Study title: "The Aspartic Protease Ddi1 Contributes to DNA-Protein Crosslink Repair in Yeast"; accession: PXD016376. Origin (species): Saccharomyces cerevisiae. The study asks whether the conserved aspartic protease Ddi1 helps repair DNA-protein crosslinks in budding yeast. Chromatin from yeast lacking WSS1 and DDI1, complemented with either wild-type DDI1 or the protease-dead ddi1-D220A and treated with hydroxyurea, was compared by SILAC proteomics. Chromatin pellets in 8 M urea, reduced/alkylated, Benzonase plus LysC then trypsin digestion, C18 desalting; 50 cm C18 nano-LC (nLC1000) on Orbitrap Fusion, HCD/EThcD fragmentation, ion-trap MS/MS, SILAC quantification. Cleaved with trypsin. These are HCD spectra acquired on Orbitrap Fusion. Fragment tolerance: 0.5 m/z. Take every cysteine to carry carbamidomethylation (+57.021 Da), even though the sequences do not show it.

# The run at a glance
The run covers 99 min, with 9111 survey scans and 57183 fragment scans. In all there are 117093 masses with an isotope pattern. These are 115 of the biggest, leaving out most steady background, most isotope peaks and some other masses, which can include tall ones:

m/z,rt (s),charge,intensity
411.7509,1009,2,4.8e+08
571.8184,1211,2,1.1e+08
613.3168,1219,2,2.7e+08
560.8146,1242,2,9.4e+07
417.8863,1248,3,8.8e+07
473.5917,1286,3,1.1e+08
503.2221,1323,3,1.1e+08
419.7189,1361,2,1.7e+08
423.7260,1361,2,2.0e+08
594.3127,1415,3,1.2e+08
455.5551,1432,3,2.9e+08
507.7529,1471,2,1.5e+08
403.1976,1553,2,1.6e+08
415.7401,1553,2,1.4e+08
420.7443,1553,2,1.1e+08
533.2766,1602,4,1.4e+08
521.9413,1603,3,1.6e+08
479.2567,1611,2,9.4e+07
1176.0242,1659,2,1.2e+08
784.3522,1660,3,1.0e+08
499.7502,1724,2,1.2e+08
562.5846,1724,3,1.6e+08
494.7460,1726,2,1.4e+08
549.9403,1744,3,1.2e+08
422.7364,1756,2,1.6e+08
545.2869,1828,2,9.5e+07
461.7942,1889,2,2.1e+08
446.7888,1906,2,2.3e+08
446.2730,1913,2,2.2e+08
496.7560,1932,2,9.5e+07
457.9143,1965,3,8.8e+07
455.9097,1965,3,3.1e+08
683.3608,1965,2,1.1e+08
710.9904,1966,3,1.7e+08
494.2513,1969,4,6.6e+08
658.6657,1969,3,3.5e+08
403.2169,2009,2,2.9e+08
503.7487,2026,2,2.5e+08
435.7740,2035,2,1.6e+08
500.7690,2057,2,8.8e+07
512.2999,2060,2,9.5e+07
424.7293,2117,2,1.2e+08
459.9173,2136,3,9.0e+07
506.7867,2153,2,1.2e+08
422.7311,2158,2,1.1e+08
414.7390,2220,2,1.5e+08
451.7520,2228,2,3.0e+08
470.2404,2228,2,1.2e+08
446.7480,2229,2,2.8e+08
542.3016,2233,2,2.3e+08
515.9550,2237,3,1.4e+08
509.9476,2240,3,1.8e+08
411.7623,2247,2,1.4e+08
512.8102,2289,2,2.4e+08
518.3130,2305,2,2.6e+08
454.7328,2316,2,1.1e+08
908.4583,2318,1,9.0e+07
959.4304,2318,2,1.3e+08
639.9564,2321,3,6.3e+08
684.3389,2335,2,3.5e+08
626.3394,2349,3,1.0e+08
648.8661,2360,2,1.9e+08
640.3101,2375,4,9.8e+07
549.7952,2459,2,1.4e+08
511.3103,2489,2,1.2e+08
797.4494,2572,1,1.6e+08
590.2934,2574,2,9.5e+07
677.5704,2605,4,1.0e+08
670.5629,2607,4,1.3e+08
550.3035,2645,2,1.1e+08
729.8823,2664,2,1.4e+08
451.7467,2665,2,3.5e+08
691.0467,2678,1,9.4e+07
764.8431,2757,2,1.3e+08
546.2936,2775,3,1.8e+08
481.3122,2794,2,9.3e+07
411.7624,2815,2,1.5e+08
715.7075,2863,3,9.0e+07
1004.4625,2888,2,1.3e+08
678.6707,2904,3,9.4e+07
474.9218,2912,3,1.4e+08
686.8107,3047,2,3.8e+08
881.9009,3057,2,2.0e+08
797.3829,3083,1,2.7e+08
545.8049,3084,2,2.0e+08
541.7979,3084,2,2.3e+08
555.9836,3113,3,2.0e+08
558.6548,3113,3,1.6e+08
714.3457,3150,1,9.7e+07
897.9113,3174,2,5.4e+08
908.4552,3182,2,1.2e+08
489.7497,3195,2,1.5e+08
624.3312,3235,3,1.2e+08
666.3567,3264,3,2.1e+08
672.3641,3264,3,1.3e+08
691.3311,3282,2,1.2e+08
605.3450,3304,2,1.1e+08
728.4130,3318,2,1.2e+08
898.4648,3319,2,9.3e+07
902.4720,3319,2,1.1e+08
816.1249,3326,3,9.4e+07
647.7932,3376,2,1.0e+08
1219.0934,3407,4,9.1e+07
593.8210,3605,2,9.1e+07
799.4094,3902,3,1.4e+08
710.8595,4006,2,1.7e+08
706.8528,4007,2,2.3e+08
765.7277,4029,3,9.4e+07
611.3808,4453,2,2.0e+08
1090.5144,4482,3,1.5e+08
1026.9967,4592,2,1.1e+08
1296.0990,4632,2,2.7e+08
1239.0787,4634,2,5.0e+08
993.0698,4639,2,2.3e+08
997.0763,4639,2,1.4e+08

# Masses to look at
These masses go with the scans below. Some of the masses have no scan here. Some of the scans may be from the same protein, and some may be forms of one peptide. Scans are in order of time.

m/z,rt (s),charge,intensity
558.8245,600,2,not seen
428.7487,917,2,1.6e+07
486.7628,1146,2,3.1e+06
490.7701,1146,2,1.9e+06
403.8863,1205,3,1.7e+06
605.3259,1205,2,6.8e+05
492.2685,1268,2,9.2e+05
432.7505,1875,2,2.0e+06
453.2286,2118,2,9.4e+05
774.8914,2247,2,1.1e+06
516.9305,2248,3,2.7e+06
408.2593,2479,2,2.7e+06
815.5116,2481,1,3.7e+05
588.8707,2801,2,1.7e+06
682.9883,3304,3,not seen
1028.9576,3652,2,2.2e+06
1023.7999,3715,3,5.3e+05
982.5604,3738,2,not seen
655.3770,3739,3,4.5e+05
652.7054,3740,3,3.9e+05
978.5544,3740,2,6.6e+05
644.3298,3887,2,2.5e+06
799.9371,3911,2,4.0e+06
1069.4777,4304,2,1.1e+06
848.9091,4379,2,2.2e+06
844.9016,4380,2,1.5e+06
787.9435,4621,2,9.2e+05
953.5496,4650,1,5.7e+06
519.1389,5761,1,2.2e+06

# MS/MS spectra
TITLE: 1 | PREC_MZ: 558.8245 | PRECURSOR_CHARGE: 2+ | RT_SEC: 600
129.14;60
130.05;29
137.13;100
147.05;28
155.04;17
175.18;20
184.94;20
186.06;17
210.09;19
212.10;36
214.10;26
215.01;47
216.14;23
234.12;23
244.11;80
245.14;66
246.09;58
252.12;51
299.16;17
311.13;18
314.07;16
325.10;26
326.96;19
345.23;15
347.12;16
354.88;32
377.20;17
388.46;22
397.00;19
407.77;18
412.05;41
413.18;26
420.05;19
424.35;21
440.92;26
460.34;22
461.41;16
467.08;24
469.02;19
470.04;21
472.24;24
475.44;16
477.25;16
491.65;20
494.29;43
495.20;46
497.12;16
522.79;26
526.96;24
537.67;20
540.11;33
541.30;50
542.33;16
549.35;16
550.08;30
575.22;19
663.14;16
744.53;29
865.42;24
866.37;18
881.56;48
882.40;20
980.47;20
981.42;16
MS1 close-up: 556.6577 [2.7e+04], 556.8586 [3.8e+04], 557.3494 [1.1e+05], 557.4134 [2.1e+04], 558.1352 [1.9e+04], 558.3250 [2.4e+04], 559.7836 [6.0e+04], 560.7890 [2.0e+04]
Assignments:
y1	155.04
y2	252.12
y4	420.05
y8	881.56
y9	980.47
b8	865.42
y1-H2O	137.13
y2-H2O	234.12
precursor-H2O++	550.08
y8 M+1	882.40
y9 M+1	981.42
First choice: K[Label:13C(6)15N(2)]VTQMTPAPK[Label:13C(6)15N(2)]
Chance of being right: 0.70
Other possibilities: something else, probability 0.30
Source protein: Large ribosomal subunit protein eL36B (RPL36B, O14455), if the peptide is right

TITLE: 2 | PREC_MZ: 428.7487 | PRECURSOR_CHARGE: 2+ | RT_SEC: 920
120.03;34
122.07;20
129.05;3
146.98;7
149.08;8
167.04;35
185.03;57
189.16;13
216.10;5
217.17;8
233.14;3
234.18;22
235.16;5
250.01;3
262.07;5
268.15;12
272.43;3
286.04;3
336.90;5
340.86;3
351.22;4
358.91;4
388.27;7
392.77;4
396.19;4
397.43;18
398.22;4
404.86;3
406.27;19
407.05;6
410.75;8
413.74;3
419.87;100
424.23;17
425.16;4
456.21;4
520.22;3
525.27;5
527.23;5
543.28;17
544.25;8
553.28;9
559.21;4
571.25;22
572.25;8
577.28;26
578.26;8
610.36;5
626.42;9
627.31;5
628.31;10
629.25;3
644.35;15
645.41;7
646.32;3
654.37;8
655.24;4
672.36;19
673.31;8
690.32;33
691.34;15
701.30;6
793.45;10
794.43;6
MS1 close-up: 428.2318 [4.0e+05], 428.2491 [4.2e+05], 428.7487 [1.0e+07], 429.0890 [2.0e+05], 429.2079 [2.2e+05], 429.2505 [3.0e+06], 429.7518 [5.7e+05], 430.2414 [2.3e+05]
Assignments:
y1	185.03
y2	286.04
y4	520.22
y5	577.28
y6	690.32
b4	424.23
b5	571.25
b6	672.36
y1-H2O	167.04
y2-H2O	268.15
y5-H2O	559.21
b2-H2O	262.07
b4-H2O	406.27
b5-H2O	553.28
b6-H2O	654.37
a4	396.19
a5	543.28
a6	644.35
precursor-H2O++	419.87
immonium F	120.03
b4 M+1	425.16
b5 M+1	572.25
y5 M+1	578.26
y6 M+1	691.34
First choice: R[Label:13C(6)15N(4)]LGSFTR[Label:13C(6)15N(4)]
Chance of being right: 0.99
Source protein: Large ribosomal subunit protein eL36B (RPL36B, O14455) (or a close relative)

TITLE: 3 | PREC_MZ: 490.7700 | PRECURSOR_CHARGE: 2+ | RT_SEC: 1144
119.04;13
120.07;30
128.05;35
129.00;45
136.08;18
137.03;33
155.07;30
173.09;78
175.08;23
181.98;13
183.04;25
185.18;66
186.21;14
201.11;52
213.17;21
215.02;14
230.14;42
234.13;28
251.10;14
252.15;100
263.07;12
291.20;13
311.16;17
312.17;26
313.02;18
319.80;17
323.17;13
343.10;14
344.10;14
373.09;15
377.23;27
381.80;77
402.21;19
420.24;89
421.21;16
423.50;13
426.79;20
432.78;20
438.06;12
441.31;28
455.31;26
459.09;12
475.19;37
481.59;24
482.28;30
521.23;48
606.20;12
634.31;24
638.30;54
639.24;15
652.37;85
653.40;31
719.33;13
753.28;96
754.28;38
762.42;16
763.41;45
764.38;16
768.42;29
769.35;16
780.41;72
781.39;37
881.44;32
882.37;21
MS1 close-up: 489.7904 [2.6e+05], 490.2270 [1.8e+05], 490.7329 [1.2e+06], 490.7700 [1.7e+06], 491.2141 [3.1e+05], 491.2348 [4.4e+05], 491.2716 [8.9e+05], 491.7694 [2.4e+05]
Assignments:
y1	155.07
y2	252.15
y3	323.17
y4	420.24
y5	521.23
y6	652.37
y7	780.41
y8	881.44
y8++	441.31
b2	201.11
y1-H2O	137.03
y2-H2O	234.13
y6-H2O	634.31
y7-H2O	762.42
b2-H2O	183.04
b3-H2O	311.16
b3-NH3	312.17
a2	173.09
y4 M+1	421.21
y6 M+1	653.40
y7 M+1	781.39
y8 M+1	882.37
First choice: VTQMTPAPK[Label:13C(6)15N(2)]
Chance of being right: 0.99
Source protein: Large ribosomal subunit protein eL36B (RPL36B, O14455)

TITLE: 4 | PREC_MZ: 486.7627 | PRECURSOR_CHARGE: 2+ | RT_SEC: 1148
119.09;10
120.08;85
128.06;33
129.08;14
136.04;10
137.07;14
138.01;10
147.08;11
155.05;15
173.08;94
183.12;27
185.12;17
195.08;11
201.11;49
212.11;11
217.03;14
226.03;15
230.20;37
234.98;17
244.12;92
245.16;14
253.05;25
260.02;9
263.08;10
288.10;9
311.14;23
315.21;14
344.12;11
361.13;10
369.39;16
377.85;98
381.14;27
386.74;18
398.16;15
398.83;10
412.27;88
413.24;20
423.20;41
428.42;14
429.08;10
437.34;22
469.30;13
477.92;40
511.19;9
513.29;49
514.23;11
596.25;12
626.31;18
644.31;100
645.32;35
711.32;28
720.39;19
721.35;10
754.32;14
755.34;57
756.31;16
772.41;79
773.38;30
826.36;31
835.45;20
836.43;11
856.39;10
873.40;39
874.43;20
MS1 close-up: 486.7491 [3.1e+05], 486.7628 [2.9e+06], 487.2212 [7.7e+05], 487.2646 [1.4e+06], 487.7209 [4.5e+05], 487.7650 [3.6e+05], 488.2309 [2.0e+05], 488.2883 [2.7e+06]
Compared with scan 3, this peptide measures about 8.01 Da lighter. Shared peaks include that scan's b2. Shifted by that mass: scan 3's y1 to 147.08, y2 to 244.12, y3 to 315.21, y4 to 412.27, y5 to 513.29.
Assignments:
y1	147.08
y2	244.12
y3	315.21
y4	412.27
y5	513.29
y6	644.31
y7	772.41
y7++	386.74
y8	873.40
y8++	437.34
b2	201.11
b8	826.36
y6-H2O	626.31
y8-NH3	856.39
b2-H2O	183.12
b3-H2O	311.14
b7-H2O	711.32
a2	173.08
precursor-H2O++	477.92
y4 M+1	413.24
y5 M+1	514.23
y6 M+1	645.32
y7 M+1	773.38
y8 M+1	874.43
First choice: VTQMTPAPK
Chance of being right: 0.99
Source protein: Large ribosomal subunit protein eL36B (RPL36B, O14455)

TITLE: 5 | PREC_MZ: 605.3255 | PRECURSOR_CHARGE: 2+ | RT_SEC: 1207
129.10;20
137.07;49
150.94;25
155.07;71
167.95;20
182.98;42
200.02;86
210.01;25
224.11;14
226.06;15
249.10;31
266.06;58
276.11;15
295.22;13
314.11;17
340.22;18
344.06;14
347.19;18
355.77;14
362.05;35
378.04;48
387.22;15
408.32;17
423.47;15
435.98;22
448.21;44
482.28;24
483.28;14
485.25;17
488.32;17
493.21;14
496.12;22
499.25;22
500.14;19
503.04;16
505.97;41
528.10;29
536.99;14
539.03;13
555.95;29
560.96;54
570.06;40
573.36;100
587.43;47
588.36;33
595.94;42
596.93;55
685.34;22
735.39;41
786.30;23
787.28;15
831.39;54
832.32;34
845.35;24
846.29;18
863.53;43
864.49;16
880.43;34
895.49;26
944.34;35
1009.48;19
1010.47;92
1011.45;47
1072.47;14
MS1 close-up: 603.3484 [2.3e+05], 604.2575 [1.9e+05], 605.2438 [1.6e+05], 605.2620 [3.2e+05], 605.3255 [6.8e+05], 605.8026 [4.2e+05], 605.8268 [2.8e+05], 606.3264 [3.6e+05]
Assignments:
y1	155.07
y4	493.21
y6	735.39
y7	863.53
y8	1010.47
y8++	505.97
y9++	570.06
b2	200.02
b3	347.19
y1-H2O	137.07
b2-NH3	182.98
precursor-H2O++	595.94
y7 M+1	864.49
y8 M+1	1011.45
First choice: AQFQELDSK[Label:13C(6)15N(2)]K[Label:13C(6)15N(2)]
Chance of being right: 0.99
Source protein: 26S proteasome regulatory subunit RPN9 (RPN9, Q04062)

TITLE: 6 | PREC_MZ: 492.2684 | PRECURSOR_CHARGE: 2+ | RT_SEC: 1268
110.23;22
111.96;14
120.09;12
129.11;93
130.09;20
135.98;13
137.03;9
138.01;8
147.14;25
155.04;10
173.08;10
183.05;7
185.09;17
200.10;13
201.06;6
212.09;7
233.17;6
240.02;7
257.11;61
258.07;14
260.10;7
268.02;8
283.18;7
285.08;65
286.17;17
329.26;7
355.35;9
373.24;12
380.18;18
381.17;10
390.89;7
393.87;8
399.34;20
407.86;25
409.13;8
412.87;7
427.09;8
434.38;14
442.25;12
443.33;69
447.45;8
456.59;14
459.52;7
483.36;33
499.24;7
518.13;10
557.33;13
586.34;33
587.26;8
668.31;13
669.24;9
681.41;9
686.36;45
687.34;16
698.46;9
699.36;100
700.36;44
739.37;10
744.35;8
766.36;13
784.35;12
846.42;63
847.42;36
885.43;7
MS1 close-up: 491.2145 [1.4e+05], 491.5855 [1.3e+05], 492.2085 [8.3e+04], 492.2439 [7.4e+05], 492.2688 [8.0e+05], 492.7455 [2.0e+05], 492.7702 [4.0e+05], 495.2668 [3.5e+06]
Assignments:
y1	185.09
y4	499.24
y5	586.34
y6	699.36
y7	846.42
b2	285.08
y6-H2O	681.41
b3-H2O	380.18
a2	257.11
precursor-H2O++	483.36
immonium F	120.09
y5 M+1	587.26
y6 M+1	700.36
y7 M+1	847.42
First choice: HFLSSVQR[Label:13C(6)15N(4)]
Chance of being right: 0.99
Source protein: Alpha,alpha-trehalose-phosphate synthase [UDP-forming] 56 kDa subunit (TPS1, Q00764)

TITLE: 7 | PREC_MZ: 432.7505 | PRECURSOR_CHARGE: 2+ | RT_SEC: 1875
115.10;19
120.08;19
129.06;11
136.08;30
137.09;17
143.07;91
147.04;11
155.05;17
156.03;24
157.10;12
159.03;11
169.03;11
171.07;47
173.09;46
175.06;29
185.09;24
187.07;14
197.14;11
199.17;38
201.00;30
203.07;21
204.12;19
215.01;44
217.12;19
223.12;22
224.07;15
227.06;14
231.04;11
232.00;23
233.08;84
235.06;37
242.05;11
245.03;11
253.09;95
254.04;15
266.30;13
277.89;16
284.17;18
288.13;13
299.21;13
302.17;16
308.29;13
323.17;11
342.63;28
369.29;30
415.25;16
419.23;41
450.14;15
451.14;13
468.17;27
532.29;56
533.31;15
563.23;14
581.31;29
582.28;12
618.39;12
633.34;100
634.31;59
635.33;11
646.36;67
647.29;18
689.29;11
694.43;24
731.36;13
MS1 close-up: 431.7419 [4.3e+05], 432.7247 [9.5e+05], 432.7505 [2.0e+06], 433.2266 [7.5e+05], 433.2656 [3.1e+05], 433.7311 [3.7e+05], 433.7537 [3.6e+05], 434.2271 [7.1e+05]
Assignments:
y1	156.03
y2	253.09
y4	468.17
y5	581.31
y6	694.43
b2	171.07
b3	284.17
y4-H2O	450.14
y5-H2O	563.23
a2	143.07
y2-H2O or y4++	235.06
y5 M+1	582.28
First choice: AVIINTPH
Chance of being right: 0.95
Source protein: Probable kynurenine--oxoglutarate transaminase BNA3 (BNA3, P47039)

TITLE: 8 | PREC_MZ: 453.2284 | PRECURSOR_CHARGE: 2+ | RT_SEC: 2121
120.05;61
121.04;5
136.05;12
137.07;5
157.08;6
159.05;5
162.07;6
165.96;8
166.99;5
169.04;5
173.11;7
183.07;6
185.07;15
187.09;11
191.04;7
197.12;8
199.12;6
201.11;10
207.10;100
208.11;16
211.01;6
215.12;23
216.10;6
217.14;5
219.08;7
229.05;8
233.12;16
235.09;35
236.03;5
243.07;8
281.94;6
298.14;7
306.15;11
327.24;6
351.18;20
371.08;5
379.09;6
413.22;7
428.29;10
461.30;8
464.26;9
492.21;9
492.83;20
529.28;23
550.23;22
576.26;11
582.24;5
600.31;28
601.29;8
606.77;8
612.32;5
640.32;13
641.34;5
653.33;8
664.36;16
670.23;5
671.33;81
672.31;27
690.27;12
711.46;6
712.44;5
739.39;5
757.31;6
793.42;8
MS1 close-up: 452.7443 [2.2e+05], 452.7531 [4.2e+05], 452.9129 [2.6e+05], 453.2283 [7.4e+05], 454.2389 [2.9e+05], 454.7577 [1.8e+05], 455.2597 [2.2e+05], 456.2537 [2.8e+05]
Assignments:
y1	185.07
y3	428.29
y4	529.28
y5	600.31
y6	671.33
b2	235.09
b3	306.15
y5-H2O	582.24
y6-H2O	653.33
a2	207.10
immonium F	120.05
immonium W	159.05
y5 M+1	601.29
y6 M+1	672.31
First choice: SFAATGWR[Label:13C(6)15N(4)]
Chance of being right: 0.99
Source protein: Probable kynurenine--oxoglutarate transaminase BNA3 (BNA3, P47039)

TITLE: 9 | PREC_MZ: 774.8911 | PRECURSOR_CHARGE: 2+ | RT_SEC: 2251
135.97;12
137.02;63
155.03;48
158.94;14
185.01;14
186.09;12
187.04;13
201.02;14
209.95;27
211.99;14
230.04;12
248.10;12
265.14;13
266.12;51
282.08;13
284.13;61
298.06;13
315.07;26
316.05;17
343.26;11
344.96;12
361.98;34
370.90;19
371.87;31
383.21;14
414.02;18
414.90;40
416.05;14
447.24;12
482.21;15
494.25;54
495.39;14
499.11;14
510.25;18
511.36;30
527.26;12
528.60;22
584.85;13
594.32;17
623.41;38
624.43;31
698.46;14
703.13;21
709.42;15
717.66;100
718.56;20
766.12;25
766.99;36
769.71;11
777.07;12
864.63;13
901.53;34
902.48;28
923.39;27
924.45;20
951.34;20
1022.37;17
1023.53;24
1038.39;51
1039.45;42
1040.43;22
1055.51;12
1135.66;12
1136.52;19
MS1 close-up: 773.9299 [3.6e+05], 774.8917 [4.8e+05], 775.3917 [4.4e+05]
Assignments:
y1	155.03
y2	284.13
y3	383.21
y4	511.36
y6++	370.90
y8	1055.51
y11++	717.66
b2	282.08
b4	494.25
b5	623.41
b7	923.39
b8	1038.39
y1-H2O	137.02
y9-H2O	1136.52
b2-NH3	265.14
precursor-H2O++	766.12
immonium W	158.94
b4 M+1	495.39
b7 M+1	924.45
b8 M+1	1039.45
First choice: DR[Label:13C(6)15N(4)]LVEWNDQVEK[Label:13C(6)15N(2)]
Chance of being right: 0.99
Source protein: 26S proteasome regulatory subunit RPN9 (RPN9, Q04062)

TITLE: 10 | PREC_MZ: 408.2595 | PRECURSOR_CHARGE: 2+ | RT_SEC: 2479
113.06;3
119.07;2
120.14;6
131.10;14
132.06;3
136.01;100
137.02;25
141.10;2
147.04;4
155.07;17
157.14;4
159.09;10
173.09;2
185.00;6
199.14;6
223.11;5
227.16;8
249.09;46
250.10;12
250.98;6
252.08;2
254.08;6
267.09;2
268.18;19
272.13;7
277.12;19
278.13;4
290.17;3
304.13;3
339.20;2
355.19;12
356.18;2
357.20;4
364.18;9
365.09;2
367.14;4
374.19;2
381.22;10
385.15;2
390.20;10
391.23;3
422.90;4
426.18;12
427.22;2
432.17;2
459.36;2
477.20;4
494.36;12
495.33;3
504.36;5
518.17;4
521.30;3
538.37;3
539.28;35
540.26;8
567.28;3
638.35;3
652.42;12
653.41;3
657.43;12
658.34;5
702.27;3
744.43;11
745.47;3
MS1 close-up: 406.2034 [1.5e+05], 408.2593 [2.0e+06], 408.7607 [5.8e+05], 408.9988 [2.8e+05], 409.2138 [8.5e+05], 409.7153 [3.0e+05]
Assignments:
y1	155.07
y2	268.18
y3	355.19
y4	426.18
y5	539.28
y6	652.42
b2	277.12
b3	390.20
y5-H2O	521.30
a2	249.09
y3 M+1	356.18
b3 M+1	391.23
y4 M+1	427.22
y5 M+1	540.26
y6 M+1	653.41
First choice: YLLASLK[Label:13C(6)15N(2)]
Chance of being right: 0.99
Source protein: 26S proteasome regulatory subunit RPN9 (RPN9, Q04062)

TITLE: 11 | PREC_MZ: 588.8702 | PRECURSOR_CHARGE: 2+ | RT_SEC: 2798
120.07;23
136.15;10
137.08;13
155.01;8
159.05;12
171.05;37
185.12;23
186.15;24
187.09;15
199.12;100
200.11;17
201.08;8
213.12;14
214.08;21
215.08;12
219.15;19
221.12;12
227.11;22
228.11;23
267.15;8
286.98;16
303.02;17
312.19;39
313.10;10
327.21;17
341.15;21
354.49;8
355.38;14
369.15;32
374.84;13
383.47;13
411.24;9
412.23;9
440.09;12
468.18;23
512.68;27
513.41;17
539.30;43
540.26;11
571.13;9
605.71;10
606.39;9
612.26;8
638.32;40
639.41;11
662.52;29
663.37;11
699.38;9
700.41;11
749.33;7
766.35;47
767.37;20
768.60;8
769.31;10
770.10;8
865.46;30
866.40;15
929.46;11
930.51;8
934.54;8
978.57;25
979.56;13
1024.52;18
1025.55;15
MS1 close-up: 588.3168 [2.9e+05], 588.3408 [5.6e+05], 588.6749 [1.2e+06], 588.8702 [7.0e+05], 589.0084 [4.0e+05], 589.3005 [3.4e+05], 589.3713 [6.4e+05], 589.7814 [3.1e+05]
Assignments:
y1	185.12
y3	369.15
y4	468.18
y5	539.30
y6	638.32
y7	766.35
y8	865.46
y9	978.57
b2	199.12
b3	312.19
b4	411.24
y7-NH3	749.33
a2	171.05
y5 M+1	540.26
y6 M+1	639.41
y7 M+1	767.37
y8 M+1	866.40
y9 M+1	979.56
First choice: VVLVQVAVPSR[Label:13C(6)15N(4)]
Chance of being right: 0.99
Source protein: Alpha,alpha-trehalose-phosphate synthase [UDP-forming] 56 kDa subunit (TPS1, Q00764)

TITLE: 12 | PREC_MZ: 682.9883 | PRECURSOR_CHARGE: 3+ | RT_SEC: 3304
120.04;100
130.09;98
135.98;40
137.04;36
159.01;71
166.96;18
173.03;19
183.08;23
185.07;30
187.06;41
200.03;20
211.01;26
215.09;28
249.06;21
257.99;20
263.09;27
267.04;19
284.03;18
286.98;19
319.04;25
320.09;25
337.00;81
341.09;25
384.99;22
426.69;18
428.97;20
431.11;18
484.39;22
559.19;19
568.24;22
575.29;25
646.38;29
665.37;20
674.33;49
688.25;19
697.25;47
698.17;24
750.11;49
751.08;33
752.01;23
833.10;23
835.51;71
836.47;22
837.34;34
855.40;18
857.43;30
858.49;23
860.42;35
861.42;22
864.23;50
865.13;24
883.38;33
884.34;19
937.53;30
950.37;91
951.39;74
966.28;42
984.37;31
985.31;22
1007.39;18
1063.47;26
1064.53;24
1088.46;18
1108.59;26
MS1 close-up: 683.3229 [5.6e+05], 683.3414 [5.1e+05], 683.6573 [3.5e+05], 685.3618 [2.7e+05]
Assignments:
y2	284.03
y3	431.11
y4	559.19
y5	688.25
y6	835.51
y7	950.37
y8	1063.47
b5	568.24
b6	697.25
b7	883.38
b8	984.37
immonium F	120.04
immonium W	159.01
b6 M+1	698.17
y6 M+1	836.47
b7 M+1	884.34
b8 M+1	985.31
First choice: NTR[Label:13C(6)15N(4)]GEEWTIDFEQFEK[Label:13C(6)15N(2)]
Chance of being right: 0.99
Source protein: Probable kynurenine--oxoglutarate transaminase BNA3 (BNA3, P47039)

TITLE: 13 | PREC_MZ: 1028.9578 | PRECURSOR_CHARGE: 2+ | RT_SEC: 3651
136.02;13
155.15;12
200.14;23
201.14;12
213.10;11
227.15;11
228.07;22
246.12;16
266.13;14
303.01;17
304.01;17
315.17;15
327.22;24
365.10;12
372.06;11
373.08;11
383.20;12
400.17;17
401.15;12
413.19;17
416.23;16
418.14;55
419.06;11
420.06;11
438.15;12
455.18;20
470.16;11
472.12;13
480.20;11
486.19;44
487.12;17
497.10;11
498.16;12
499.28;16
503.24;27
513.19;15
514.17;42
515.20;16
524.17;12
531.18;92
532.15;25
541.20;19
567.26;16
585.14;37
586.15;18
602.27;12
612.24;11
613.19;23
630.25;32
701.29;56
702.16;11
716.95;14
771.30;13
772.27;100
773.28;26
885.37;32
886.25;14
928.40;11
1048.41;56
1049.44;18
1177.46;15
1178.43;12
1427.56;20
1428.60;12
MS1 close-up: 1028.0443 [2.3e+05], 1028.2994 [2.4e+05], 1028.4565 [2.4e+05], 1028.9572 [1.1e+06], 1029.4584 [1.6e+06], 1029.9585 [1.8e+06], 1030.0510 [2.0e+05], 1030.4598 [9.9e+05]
Assignments:
y1	155.15
y3	413.19
y4	541.20
y5	701.29
y6	772.27
y7	885.37
y8	1048.41
y9	1177.46
y11	1427.56
b3	304.01
b4	418.14
b5	531.18
b6	630.25
y2-H2O	266.13
y4-NH3	524.17
b4-H2O	400.17
b5-H2O	513.19
b5-NH3	514.17
b6-H2O	612.24
b6-NH3	613.19
a5	503.24
a6	602.27
immonium Y	136.02
b4 M+1	419.06
b5-NH3 M+1	515.20
b5 M+1	532.15
y5 M+1	702.16
y6 M+1	773.28
y7 M+1	886.25
y8 M+1	1049.44
y9 M+1	1178.43
y11 M+1	1428.60
First choice: DGMNLVSYEYIACQEEK[Label:13C(6)15N(2)]
Chance of being right: 0.99
Source protein: Alpha,alpha-trehalose-phosphate synthase [UDP-forming] 56 kDa subunit (TPS1, Q00764)

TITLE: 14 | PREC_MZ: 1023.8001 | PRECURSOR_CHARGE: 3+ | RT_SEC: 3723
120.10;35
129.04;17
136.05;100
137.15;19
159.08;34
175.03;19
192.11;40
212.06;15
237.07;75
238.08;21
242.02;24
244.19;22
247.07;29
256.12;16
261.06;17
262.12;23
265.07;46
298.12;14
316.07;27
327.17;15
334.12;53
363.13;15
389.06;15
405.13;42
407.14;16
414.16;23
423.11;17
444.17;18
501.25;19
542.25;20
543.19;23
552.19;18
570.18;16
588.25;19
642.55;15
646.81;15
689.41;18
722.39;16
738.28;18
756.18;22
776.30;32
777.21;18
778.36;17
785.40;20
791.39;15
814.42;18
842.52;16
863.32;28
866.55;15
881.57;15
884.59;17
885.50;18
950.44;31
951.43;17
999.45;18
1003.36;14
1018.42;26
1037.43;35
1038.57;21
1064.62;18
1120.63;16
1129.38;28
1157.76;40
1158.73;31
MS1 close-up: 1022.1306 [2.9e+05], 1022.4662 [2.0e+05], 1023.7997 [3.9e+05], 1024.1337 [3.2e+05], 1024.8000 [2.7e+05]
Assignments:
y2	256.12
y3	327.17
y4	414.16
y5	501.25
y6	588.25
y7	689.41
y8	776.30
y9	863.32
y10	950.44
y11	1037.43
y17++	884.59
y20++	1064.62
y22++	1157.76
b2	265.07
b4	423.11
b6	756.18
b2-H2O	247.07
b3-H2O	334.12
b4-H2O	405.13
b5-H2O	552.19
b6-H2O	738.28
a2	237.07
b5 or y6-H2O	570.18
immonium F	120.10
immonium Y	136.05
immonium W	159.08
y8 M+1	777.21
y10 M+1	951.43
y11 M+1	1038.57
First choice: YTSAFWGENFVHELYSTSSSSTSSSATK[Label:13C(6)15N(2)]
Chance of being right: 0.99
Source protein: Alpha,alpha-trehalose-phosphate synthase [UDP-forming] 56 kDa subunit (TPS1, Q00764)

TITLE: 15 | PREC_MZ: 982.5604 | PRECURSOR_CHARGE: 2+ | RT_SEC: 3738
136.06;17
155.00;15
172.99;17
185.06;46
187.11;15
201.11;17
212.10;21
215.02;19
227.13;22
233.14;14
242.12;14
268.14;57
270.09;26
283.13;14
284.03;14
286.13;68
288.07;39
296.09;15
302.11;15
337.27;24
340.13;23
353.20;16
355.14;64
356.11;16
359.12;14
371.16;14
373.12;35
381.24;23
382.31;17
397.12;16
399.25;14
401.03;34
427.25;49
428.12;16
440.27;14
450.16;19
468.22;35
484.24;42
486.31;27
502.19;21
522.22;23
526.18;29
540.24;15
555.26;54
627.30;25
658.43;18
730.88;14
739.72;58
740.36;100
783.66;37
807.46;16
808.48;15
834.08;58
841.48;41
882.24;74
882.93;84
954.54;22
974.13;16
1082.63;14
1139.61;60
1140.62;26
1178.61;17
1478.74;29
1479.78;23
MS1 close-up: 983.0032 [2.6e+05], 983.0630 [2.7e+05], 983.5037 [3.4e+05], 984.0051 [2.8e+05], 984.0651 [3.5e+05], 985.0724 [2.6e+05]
Assignments:
y1	155.00
y2	212.10
y3	283.13
y5	427.25
y6	526.18
y7	627.30
y8	740.36
y9	841.48
y10	954.54
y11	1082.63
y12	1139.61
y15	1478.74
y15++	739.72
y16++	783.66
b2	185.06
b3	286.13
b4	399.25
b5	486.31
y4-NH3	353.20
y15-H2O++	730.88
b3-H2O	268.14
b4-H2O	381.24
b5-H2O	468.22
b8-H2O	807.46
a4	371.16
a6	555.26
y5 M+1	428.12
y12 M+1	1140.62
y15 M+1	1479.78
First choice: IATLSPEIGQLTLTVGSAGK[Label:13C(6)15N(2)]
Chance of being right: 0.99
Source protein: Probable kynurenine--oxoglutarate transaminase BNA3 (BNA3, P47039)

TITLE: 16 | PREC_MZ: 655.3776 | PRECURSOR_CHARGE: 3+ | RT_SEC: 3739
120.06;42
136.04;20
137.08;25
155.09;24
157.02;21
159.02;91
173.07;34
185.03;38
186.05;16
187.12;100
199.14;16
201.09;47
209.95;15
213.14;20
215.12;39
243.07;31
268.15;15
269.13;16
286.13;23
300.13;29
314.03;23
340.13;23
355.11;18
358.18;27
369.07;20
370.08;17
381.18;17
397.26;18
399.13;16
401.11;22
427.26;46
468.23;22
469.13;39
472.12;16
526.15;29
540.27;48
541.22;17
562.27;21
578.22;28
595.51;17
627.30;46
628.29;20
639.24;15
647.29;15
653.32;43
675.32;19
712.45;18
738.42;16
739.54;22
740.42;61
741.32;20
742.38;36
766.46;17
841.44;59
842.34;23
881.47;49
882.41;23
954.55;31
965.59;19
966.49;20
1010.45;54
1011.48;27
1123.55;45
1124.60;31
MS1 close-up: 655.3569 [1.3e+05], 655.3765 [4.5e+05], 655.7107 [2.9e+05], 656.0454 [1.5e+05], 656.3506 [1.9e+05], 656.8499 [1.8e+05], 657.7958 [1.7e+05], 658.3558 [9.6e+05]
Same neutral mass as scan 15, in a different charge state and at about the same time. Shared peaks include scan 15's b4, y1, y5, y6, y7, y8, y9 and y10.
Assignments:
y1	155.09
y5	427.26
y6	526.15
y7	627.30
y8	740.42
y9	841.44
y10	954.55
b2	185.03
b3	286.13
b4	399.13
b7	712.45
b10	1010.45
b11	1123.55
b11++	562.27
y1-H2O	137.08
b3-H2O	268.15
b4-H2O	381.18
b5-H2O	468.23
a2	157.02
y7 M+1	628.29
y8 M+1	741.32
y9 M+1	842.34
b10 M+1	1011.48
b11 M+1	1124.60
First choice: IATLSPEIGQLTLTVGSAGK[Label:13C(6)15N(2)]
Chance of being right: 0.99
Source protein: Probable kynurenine--oxoglutarate transaminase BNA3 (BNA3, P47039)

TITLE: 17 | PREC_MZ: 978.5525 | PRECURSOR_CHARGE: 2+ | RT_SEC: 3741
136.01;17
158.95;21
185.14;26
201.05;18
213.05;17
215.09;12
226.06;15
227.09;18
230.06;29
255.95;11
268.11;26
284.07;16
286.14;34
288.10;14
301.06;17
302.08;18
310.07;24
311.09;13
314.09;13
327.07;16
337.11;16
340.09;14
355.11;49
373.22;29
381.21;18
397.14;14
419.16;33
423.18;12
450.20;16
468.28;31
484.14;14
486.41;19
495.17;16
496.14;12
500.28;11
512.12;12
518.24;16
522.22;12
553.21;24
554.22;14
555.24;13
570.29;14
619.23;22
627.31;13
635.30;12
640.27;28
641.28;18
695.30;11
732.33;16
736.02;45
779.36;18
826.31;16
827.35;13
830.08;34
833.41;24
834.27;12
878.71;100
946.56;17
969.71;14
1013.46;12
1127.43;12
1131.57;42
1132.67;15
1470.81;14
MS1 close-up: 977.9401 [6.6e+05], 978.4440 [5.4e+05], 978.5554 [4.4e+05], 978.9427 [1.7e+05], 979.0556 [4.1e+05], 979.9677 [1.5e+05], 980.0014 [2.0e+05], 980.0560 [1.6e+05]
Compared with scan 15, the neutral mass is about 8.02 Da lighter. Shared peaks include scan 15's b2 and b3. Moved by the same mass: scan 15's y5 to 419.16, y6 to 518.24, y7 to 619.23, y8 to 732.33, y9 to 833.41.
Assignments:
y5	419.16
y6	518.24
y7	619.23
y8	732.33
y9	833.41
y10	946.56
y12	1131.57
y15	1470.81
y15++	736.02
y16++	779.36
b2	185.14
b3	286.14
y6-H2O	500.28
b3-H2O	268.11
b4-H2O	381.21
b5-H2O	468.28
precursor-H2O++	969.71
y9 M+1	834.27
y12 M+1	1132.67
First choice: IATLSPEIGQLTLTVGSAGK
Chance of being right: 0.99
Source protein: Probable kynurenine--oxoglutarate transaminase BNA3 (BNA3, P47039)

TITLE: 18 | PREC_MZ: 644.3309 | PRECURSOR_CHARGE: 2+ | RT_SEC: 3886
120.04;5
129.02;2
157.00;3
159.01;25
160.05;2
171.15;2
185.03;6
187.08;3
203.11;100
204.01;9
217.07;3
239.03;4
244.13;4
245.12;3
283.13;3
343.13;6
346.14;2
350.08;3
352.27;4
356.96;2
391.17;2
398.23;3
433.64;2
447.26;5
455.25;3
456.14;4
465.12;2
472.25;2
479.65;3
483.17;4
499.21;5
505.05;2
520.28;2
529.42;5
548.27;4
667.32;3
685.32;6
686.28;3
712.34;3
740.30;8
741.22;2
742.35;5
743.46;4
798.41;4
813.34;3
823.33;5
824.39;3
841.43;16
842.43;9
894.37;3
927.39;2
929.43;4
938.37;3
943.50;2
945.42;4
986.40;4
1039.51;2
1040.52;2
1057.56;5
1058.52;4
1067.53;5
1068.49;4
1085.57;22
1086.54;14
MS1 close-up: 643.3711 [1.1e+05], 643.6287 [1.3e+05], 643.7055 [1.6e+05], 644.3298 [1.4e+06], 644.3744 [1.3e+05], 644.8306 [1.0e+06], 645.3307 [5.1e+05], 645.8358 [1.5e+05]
Assignments:
y2	203.11
y3	350.08
y4	447.26
y5	548.27
y6	685.32
y7	798.41
y8	945.42
b2	157.00
b3	343.13
b6	740.30
b7	841.43
b9	1085.57
y2-H2O	185.03
y6-H2O	667.32
y8-H2O	927.39
b4-H2O	472.25
b7-H2O	823.33
b9-H2O	1067.53
a2	129.02
a9	1057.56
immonium F	120.04
immonium W	159.01
y6 M+1	686.28
b6 M+1	741.22
b7-H2O M+1	824.39
b7 M+1	842.43
b9-H2O M+1	1068.49
b9 M+1	1086.54
First choice: VGWFLHTPFPS
Chance of being right: 0.99
Source protein: Alpha,alpha-trehalose-phosphate synthase [UDP-forming] 56 kDa subunit (TPS1, Q00764)

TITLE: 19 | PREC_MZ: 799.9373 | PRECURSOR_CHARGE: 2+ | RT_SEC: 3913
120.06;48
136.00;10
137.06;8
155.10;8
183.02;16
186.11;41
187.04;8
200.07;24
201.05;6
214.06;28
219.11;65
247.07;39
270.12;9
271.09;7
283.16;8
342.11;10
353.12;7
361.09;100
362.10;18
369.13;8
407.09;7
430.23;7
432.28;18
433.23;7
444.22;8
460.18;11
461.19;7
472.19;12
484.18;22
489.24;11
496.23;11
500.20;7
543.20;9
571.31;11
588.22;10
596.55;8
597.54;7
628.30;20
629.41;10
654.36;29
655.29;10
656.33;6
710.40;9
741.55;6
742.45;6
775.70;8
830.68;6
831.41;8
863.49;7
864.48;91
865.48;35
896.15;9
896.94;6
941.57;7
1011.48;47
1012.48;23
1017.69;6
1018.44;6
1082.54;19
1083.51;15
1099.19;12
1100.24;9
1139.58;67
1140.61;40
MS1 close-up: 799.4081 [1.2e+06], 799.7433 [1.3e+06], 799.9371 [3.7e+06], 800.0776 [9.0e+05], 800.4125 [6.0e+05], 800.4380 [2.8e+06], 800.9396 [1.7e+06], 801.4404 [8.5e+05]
Assignments:
y1	155.10
y2	270.12
y3	369.13
y4	484.18
y6	654.36
y8	864.48
y9	1011.48
y10	1082.54
y11	1139.58
b2	247.07
b3	361.09
b4	460.18
b6	588.22
b5-NH3	500.20
b6-NH3	571.31
a2	219.11
a4	432.28
a5	489.24
b3 M+1	362.10
y6 M+1	655.29
y8 M+1	865.48
y9 M+1	1012.48
y10 M+1	1083.51
y11 M+1	1140.61
First choice: FVNVGAFPIGIDVDK[Label:13C(6)15N(2)]
Chance of being right: 0.99
Source protein: Alpha,alpha-trehalose-phosphate synthase [UDP-forming] 56 kDa subunit (TPS1, Q00764)

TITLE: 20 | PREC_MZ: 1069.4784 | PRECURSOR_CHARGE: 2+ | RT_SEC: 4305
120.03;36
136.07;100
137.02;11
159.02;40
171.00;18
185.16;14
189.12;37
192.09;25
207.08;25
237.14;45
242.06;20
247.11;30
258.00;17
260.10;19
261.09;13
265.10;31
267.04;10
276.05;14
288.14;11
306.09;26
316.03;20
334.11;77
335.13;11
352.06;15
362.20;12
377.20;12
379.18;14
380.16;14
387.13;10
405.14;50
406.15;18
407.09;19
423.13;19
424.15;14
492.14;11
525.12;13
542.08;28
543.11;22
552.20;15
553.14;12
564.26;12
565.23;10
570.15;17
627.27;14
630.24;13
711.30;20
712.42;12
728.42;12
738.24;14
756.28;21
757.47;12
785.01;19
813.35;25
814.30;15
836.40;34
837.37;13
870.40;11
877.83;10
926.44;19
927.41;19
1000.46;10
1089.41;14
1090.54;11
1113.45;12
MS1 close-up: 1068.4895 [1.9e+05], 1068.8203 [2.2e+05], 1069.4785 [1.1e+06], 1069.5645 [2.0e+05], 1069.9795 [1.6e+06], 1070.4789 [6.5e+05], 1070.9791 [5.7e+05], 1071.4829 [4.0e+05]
Relative to scan 14, the neutral mass is about 931.44 Da lighter. Recurring here: that scan's b2, b4 and b6.
Assignments:
y2	207.08
y7	836.40
b2	265.10
b3	352.06
b4	423.13
b6	756.28
b7	813.35
y2-H2O	189.12
b2-H2O	247.11
b3-H2O	334.11
b4-H2O	405.14
b5-H2O	552.20
b6-H2O	738.24
a2	237.14
a6	728.42
b5 or y5	570.15
y13++ or b13++	785.01
immonium F	120.03
immonium W	159.02
b4-H2O M+1	406.15
b6 M+1	757.47
b7 M+1	814.30
y7 M+1	837.37
First choice: YTSAFWGENFVHELYSTS
Chance of being right: 0.99
Source protein: Alpha,alpha-trehalose-phosphate synthase [UDP-forming] 56 kDa subunit (TPS1, Q00764)

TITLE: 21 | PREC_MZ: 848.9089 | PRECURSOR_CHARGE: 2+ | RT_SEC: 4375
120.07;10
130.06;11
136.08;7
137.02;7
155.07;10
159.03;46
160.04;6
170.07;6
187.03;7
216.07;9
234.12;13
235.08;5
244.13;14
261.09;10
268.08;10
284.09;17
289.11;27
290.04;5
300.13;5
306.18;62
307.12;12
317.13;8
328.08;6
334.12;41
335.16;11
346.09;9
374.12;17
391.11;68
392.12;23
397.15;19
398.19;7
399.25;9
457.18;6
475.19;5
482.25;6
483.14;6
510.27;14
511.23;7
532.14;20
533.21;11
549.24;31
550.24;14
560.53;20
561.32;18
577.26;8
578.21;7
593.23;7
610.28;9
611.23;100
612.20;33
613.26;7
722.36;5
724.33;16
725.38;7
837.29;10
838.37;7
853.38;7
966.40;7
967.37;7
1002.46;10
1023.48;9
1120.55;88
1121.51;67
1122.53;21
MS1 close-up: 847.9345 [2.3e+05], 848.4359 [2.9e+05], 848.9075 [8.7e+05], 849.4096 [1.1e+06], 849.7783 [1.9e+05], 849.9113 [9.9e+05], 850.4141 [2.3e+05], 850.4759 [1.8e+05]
Assignments:
y1	155.07
y2	284.09
y3	399.25
y5	611.23
y6	724.33
y7	853.38
y8	966.40
y9	1023.48
y10	1120.55
b2	334.12
b3	391.11
b4	577.26
y5-H2O	593.23
b2-NH3	317.13
b3-NH3	374.12
a2	306.18
a4	549.24
immonium F	120.07
b3 M+1	392.12
y5 M+1	612.20
y6 M+1	725.38
y10 M+1	1121.51
First choice: WFGWPGLEIPDDEK[Label:13C(6)15N(2)]
Chance of being right: 0.99
Source protein: Alpha,alpha-trehalose-phosphate synthase [UDP-forming] 56 kDa subunit (TPS1, Q00764)

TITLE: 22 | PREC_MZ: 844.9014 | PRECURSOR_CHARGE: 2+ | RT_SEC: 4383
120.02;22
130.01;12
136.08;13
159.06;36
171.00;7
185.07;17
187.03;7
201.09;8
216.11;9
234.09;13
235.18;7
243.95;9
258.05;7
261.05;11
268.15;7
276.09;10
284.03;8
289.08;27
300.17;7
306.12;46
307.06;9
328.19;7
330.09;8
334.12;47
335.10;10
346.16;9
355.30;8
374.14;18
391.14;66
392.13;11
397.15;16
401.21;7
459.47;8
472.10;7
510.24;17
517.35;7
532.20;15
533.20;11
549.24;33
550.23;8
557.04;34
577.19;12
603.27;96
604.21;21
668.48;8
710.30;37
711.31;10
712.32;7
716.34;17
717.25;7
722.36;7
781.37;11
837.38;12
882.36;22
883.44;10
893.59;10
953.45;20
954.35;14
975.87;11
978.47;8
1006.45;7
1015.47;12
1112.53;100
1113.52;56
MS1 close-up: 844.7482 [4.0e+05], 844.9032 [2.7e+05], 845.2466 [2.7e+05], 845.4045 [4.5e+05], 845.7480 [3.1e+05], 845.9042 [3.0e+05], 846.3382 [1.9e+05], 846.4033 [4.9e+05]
Relative to scan 21, this peptide measures about 8.02 Da lighter. Shared peaks include that scan's b2 and b4. Moved by the same mass: that scan's y2 to 276.09, y5 to 603.27, y6 to 716.34, y9 to 1015.47, y10 to 1112.53.
Assignments:
y2	276.09
y5	603.27
y6	716.34
y9	1015.47
y10	1112.53
y10++	557.04
b2	334.12
b4	577.19
y2-H2O	258.05
a2	306.12
a4	549.24
y3-NH3 or b3-NH3	374.14
y3 or b3	391.14
immonium F	120.02
y5 M+1	604.21
y6 M+1	717.25
y10 M+1	1113.52
First choice: WFGWPGLEIPDDEK
Chance of being right: 0.99
Source protein: Alpha,alpha-trehalose-phosphate synthase [UDP-forming] 56 kDa subunit (TPS1, Q00764)

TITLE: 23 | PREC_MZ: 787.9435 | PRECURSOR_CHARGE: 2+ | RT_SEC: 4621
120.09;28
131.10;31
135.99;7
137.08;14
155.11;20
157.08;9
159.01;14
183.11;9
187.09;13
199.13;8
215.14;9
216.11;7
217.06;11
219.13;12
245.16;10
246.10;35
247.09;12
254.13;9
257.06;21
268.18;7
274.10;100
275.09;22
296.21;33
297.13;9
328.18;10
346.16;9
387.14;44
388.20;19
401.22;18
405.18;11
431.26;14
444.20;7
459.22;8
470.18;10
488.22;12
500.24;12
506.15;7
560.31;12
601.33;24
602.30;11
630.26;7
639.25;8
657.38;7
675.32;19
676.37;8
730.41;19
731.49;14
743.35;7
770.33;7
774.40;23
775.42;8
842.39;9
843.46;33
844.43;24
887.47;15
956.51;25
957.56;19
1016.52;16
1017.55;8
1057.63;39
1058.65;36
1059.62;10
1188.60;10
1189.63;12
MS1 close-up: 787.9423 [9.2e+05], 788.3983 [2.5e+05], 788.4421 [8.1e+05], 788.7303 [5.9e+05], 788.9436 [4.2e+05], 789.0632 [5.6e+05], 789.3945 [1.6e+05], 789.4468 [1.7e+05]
Assignments:
y1	155.11
y2	254.13
y3	401.22
y5	601.33
y6	730.41
y7	843.46
y9	1057.63
y10	1188.60
b2	274.10
b3	387.14
y1-H2O	137.08
a2	246.10
b4-H2O or y4	500.24
y8 or b8-H2O	956.51
immonium F	120.09
y5 M+1	602.30
First choice: ICLMTLIETVFVK[Label:13C(6)15N(2)]
Chance of being right: 0.99
Source protein: 26S proteasome regulatory subunit RPN9 (RPN9, Q04062)

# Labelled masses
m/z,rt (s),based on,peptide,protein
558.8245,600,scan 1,K[Label:13C(6)15N(2)]VTQMTPAPK[Label:13C(6)15N(2)] (uncertain),"RPL36B, if the peptide is right"
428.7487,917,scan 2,R[Label:13C(6)15N(4)]LGSFTR[Label:13C(6)15N(4)],RPL36B (or a close relative)
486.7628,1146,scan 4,VTQMTPAPK,RPL36B
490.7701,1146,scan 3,VTQMTPAPK[Label:13C(6)15N(2)],RPL36B
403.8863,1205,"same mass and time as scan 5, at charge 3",AQFQELDSK[Label:13C(6)15N(2)]K[Label:13C(6)15N(2)],RPN9
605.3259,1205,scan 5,AQFQELDSK[Label:13C(6)15N(2)]K[Label:13C(6)15N(2)],RPN9
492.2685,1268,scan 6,HFLSSVQR[Label:13C(6)15N(4)],TPS1
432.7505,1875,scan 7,AVIINTPH,BNA3
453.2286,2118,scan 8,SFAATGWR[Label:13C(6)15N(4)],BNA3
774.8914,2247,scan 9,DR[Label:13C(6)15N(4)]LVEWNDQVEK[Label:13C(6)15N(2)],RPN9
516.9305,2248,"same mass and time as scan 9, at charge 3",DR[Label:13C(6)15N(4)]LVEWNDQVEK[Label:13C(6)15N(2)],RPN9
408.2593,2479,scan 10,YLLASLK[Label:13C(6)15N(2)],RPN9
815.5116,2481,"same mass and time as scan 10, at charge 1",YLLASLK[Label:13C(6)15N(2)],RPN9
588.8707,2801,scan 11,VVLVQVAVPSR[Label:13C(6)15N(4)],TPS1
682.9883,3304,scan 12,NTR[Label:13C(6)15N(4)]GEEWTIDFEQFEK[Label:13C(6)15N(2)],BNA3
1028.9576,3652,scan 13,DGMNLVSYEYIACQEEK[Label:13C(6)15N(2)],TPS1
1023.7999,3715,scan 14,YTSAFWGENFVHELYSTSSSSTSSSATK[Label:13C(6)15N(2)],TPS1
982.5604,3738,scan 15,IATLSPEIGQLTLTVGSAGK[Label:13C(6)15N(2)],BNA3
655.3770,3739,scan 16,IATLSPEIGQLTLTVGSAGK[Label:13C(6)15N(2)],BNA3
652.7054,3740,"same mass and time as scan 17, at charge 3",IATLSPEIGQLTLTVGSAGK,BNA3
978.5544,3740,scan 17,IATLSPEIGQLTLTVGSAGK,BNA3
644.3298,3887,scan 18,VGWFLHTPFPS,TPS1
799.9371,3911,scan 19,FVNVGAFPIGIDVDK[Label:13C(6)15N(2)],TPS1
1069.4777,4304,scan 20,YTSAFWGENFVHELYSTS,TPS1
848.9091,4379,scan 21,WFGWPGLEIPDDEK[Label:13C(6)15N(2)],TPS1
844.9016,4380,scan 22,WFGWPGLEIPDDEK,TPS1
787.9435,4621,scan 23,ICLMTLIETVFVK[Label:13C(6)15N(2)],RPN9
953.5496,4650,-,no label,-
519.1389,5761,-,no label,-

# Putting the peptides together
- Scans 2, 3 and 4: 2 peptides of Large ribosomal subunit protein eL36B (RPL36B, O14455). These scans cover residues 17-25 and 76-82 of its 100 residues. 1 of the peptides could also come from a close relative. Scan 1 may belong here too.
- Scans 5, 9, 10 and 23: 4 peptides of 26S proteasome regulatory subunit RPN9 (RPN9, Q04062). These scans cover residues 81-87, 104-113, 291-303 and 368-379 of its 393 residues.
- Scans 6, 11, 13, 14, 18, 19, 20, 21 and 22: 8 peptides of Alpha,alpha-trehalose-phosphate synthase [UDP-forming] 56 kDa subunit (TPS1, Q00764). These scans cover residues 62-75, 180-190, 223-230, 247-261, 321-331, 392-408 and 467-494 of its 495 residues.
- Scans 7, 8, 12, 15, 16 and 17: 4 peptides of Probable kynurenine--oxoglutarate transaminase BNA3 (BNA3, P47039). These scans cover residues 178-193, 201-208 and 252-279 of its 444 residues.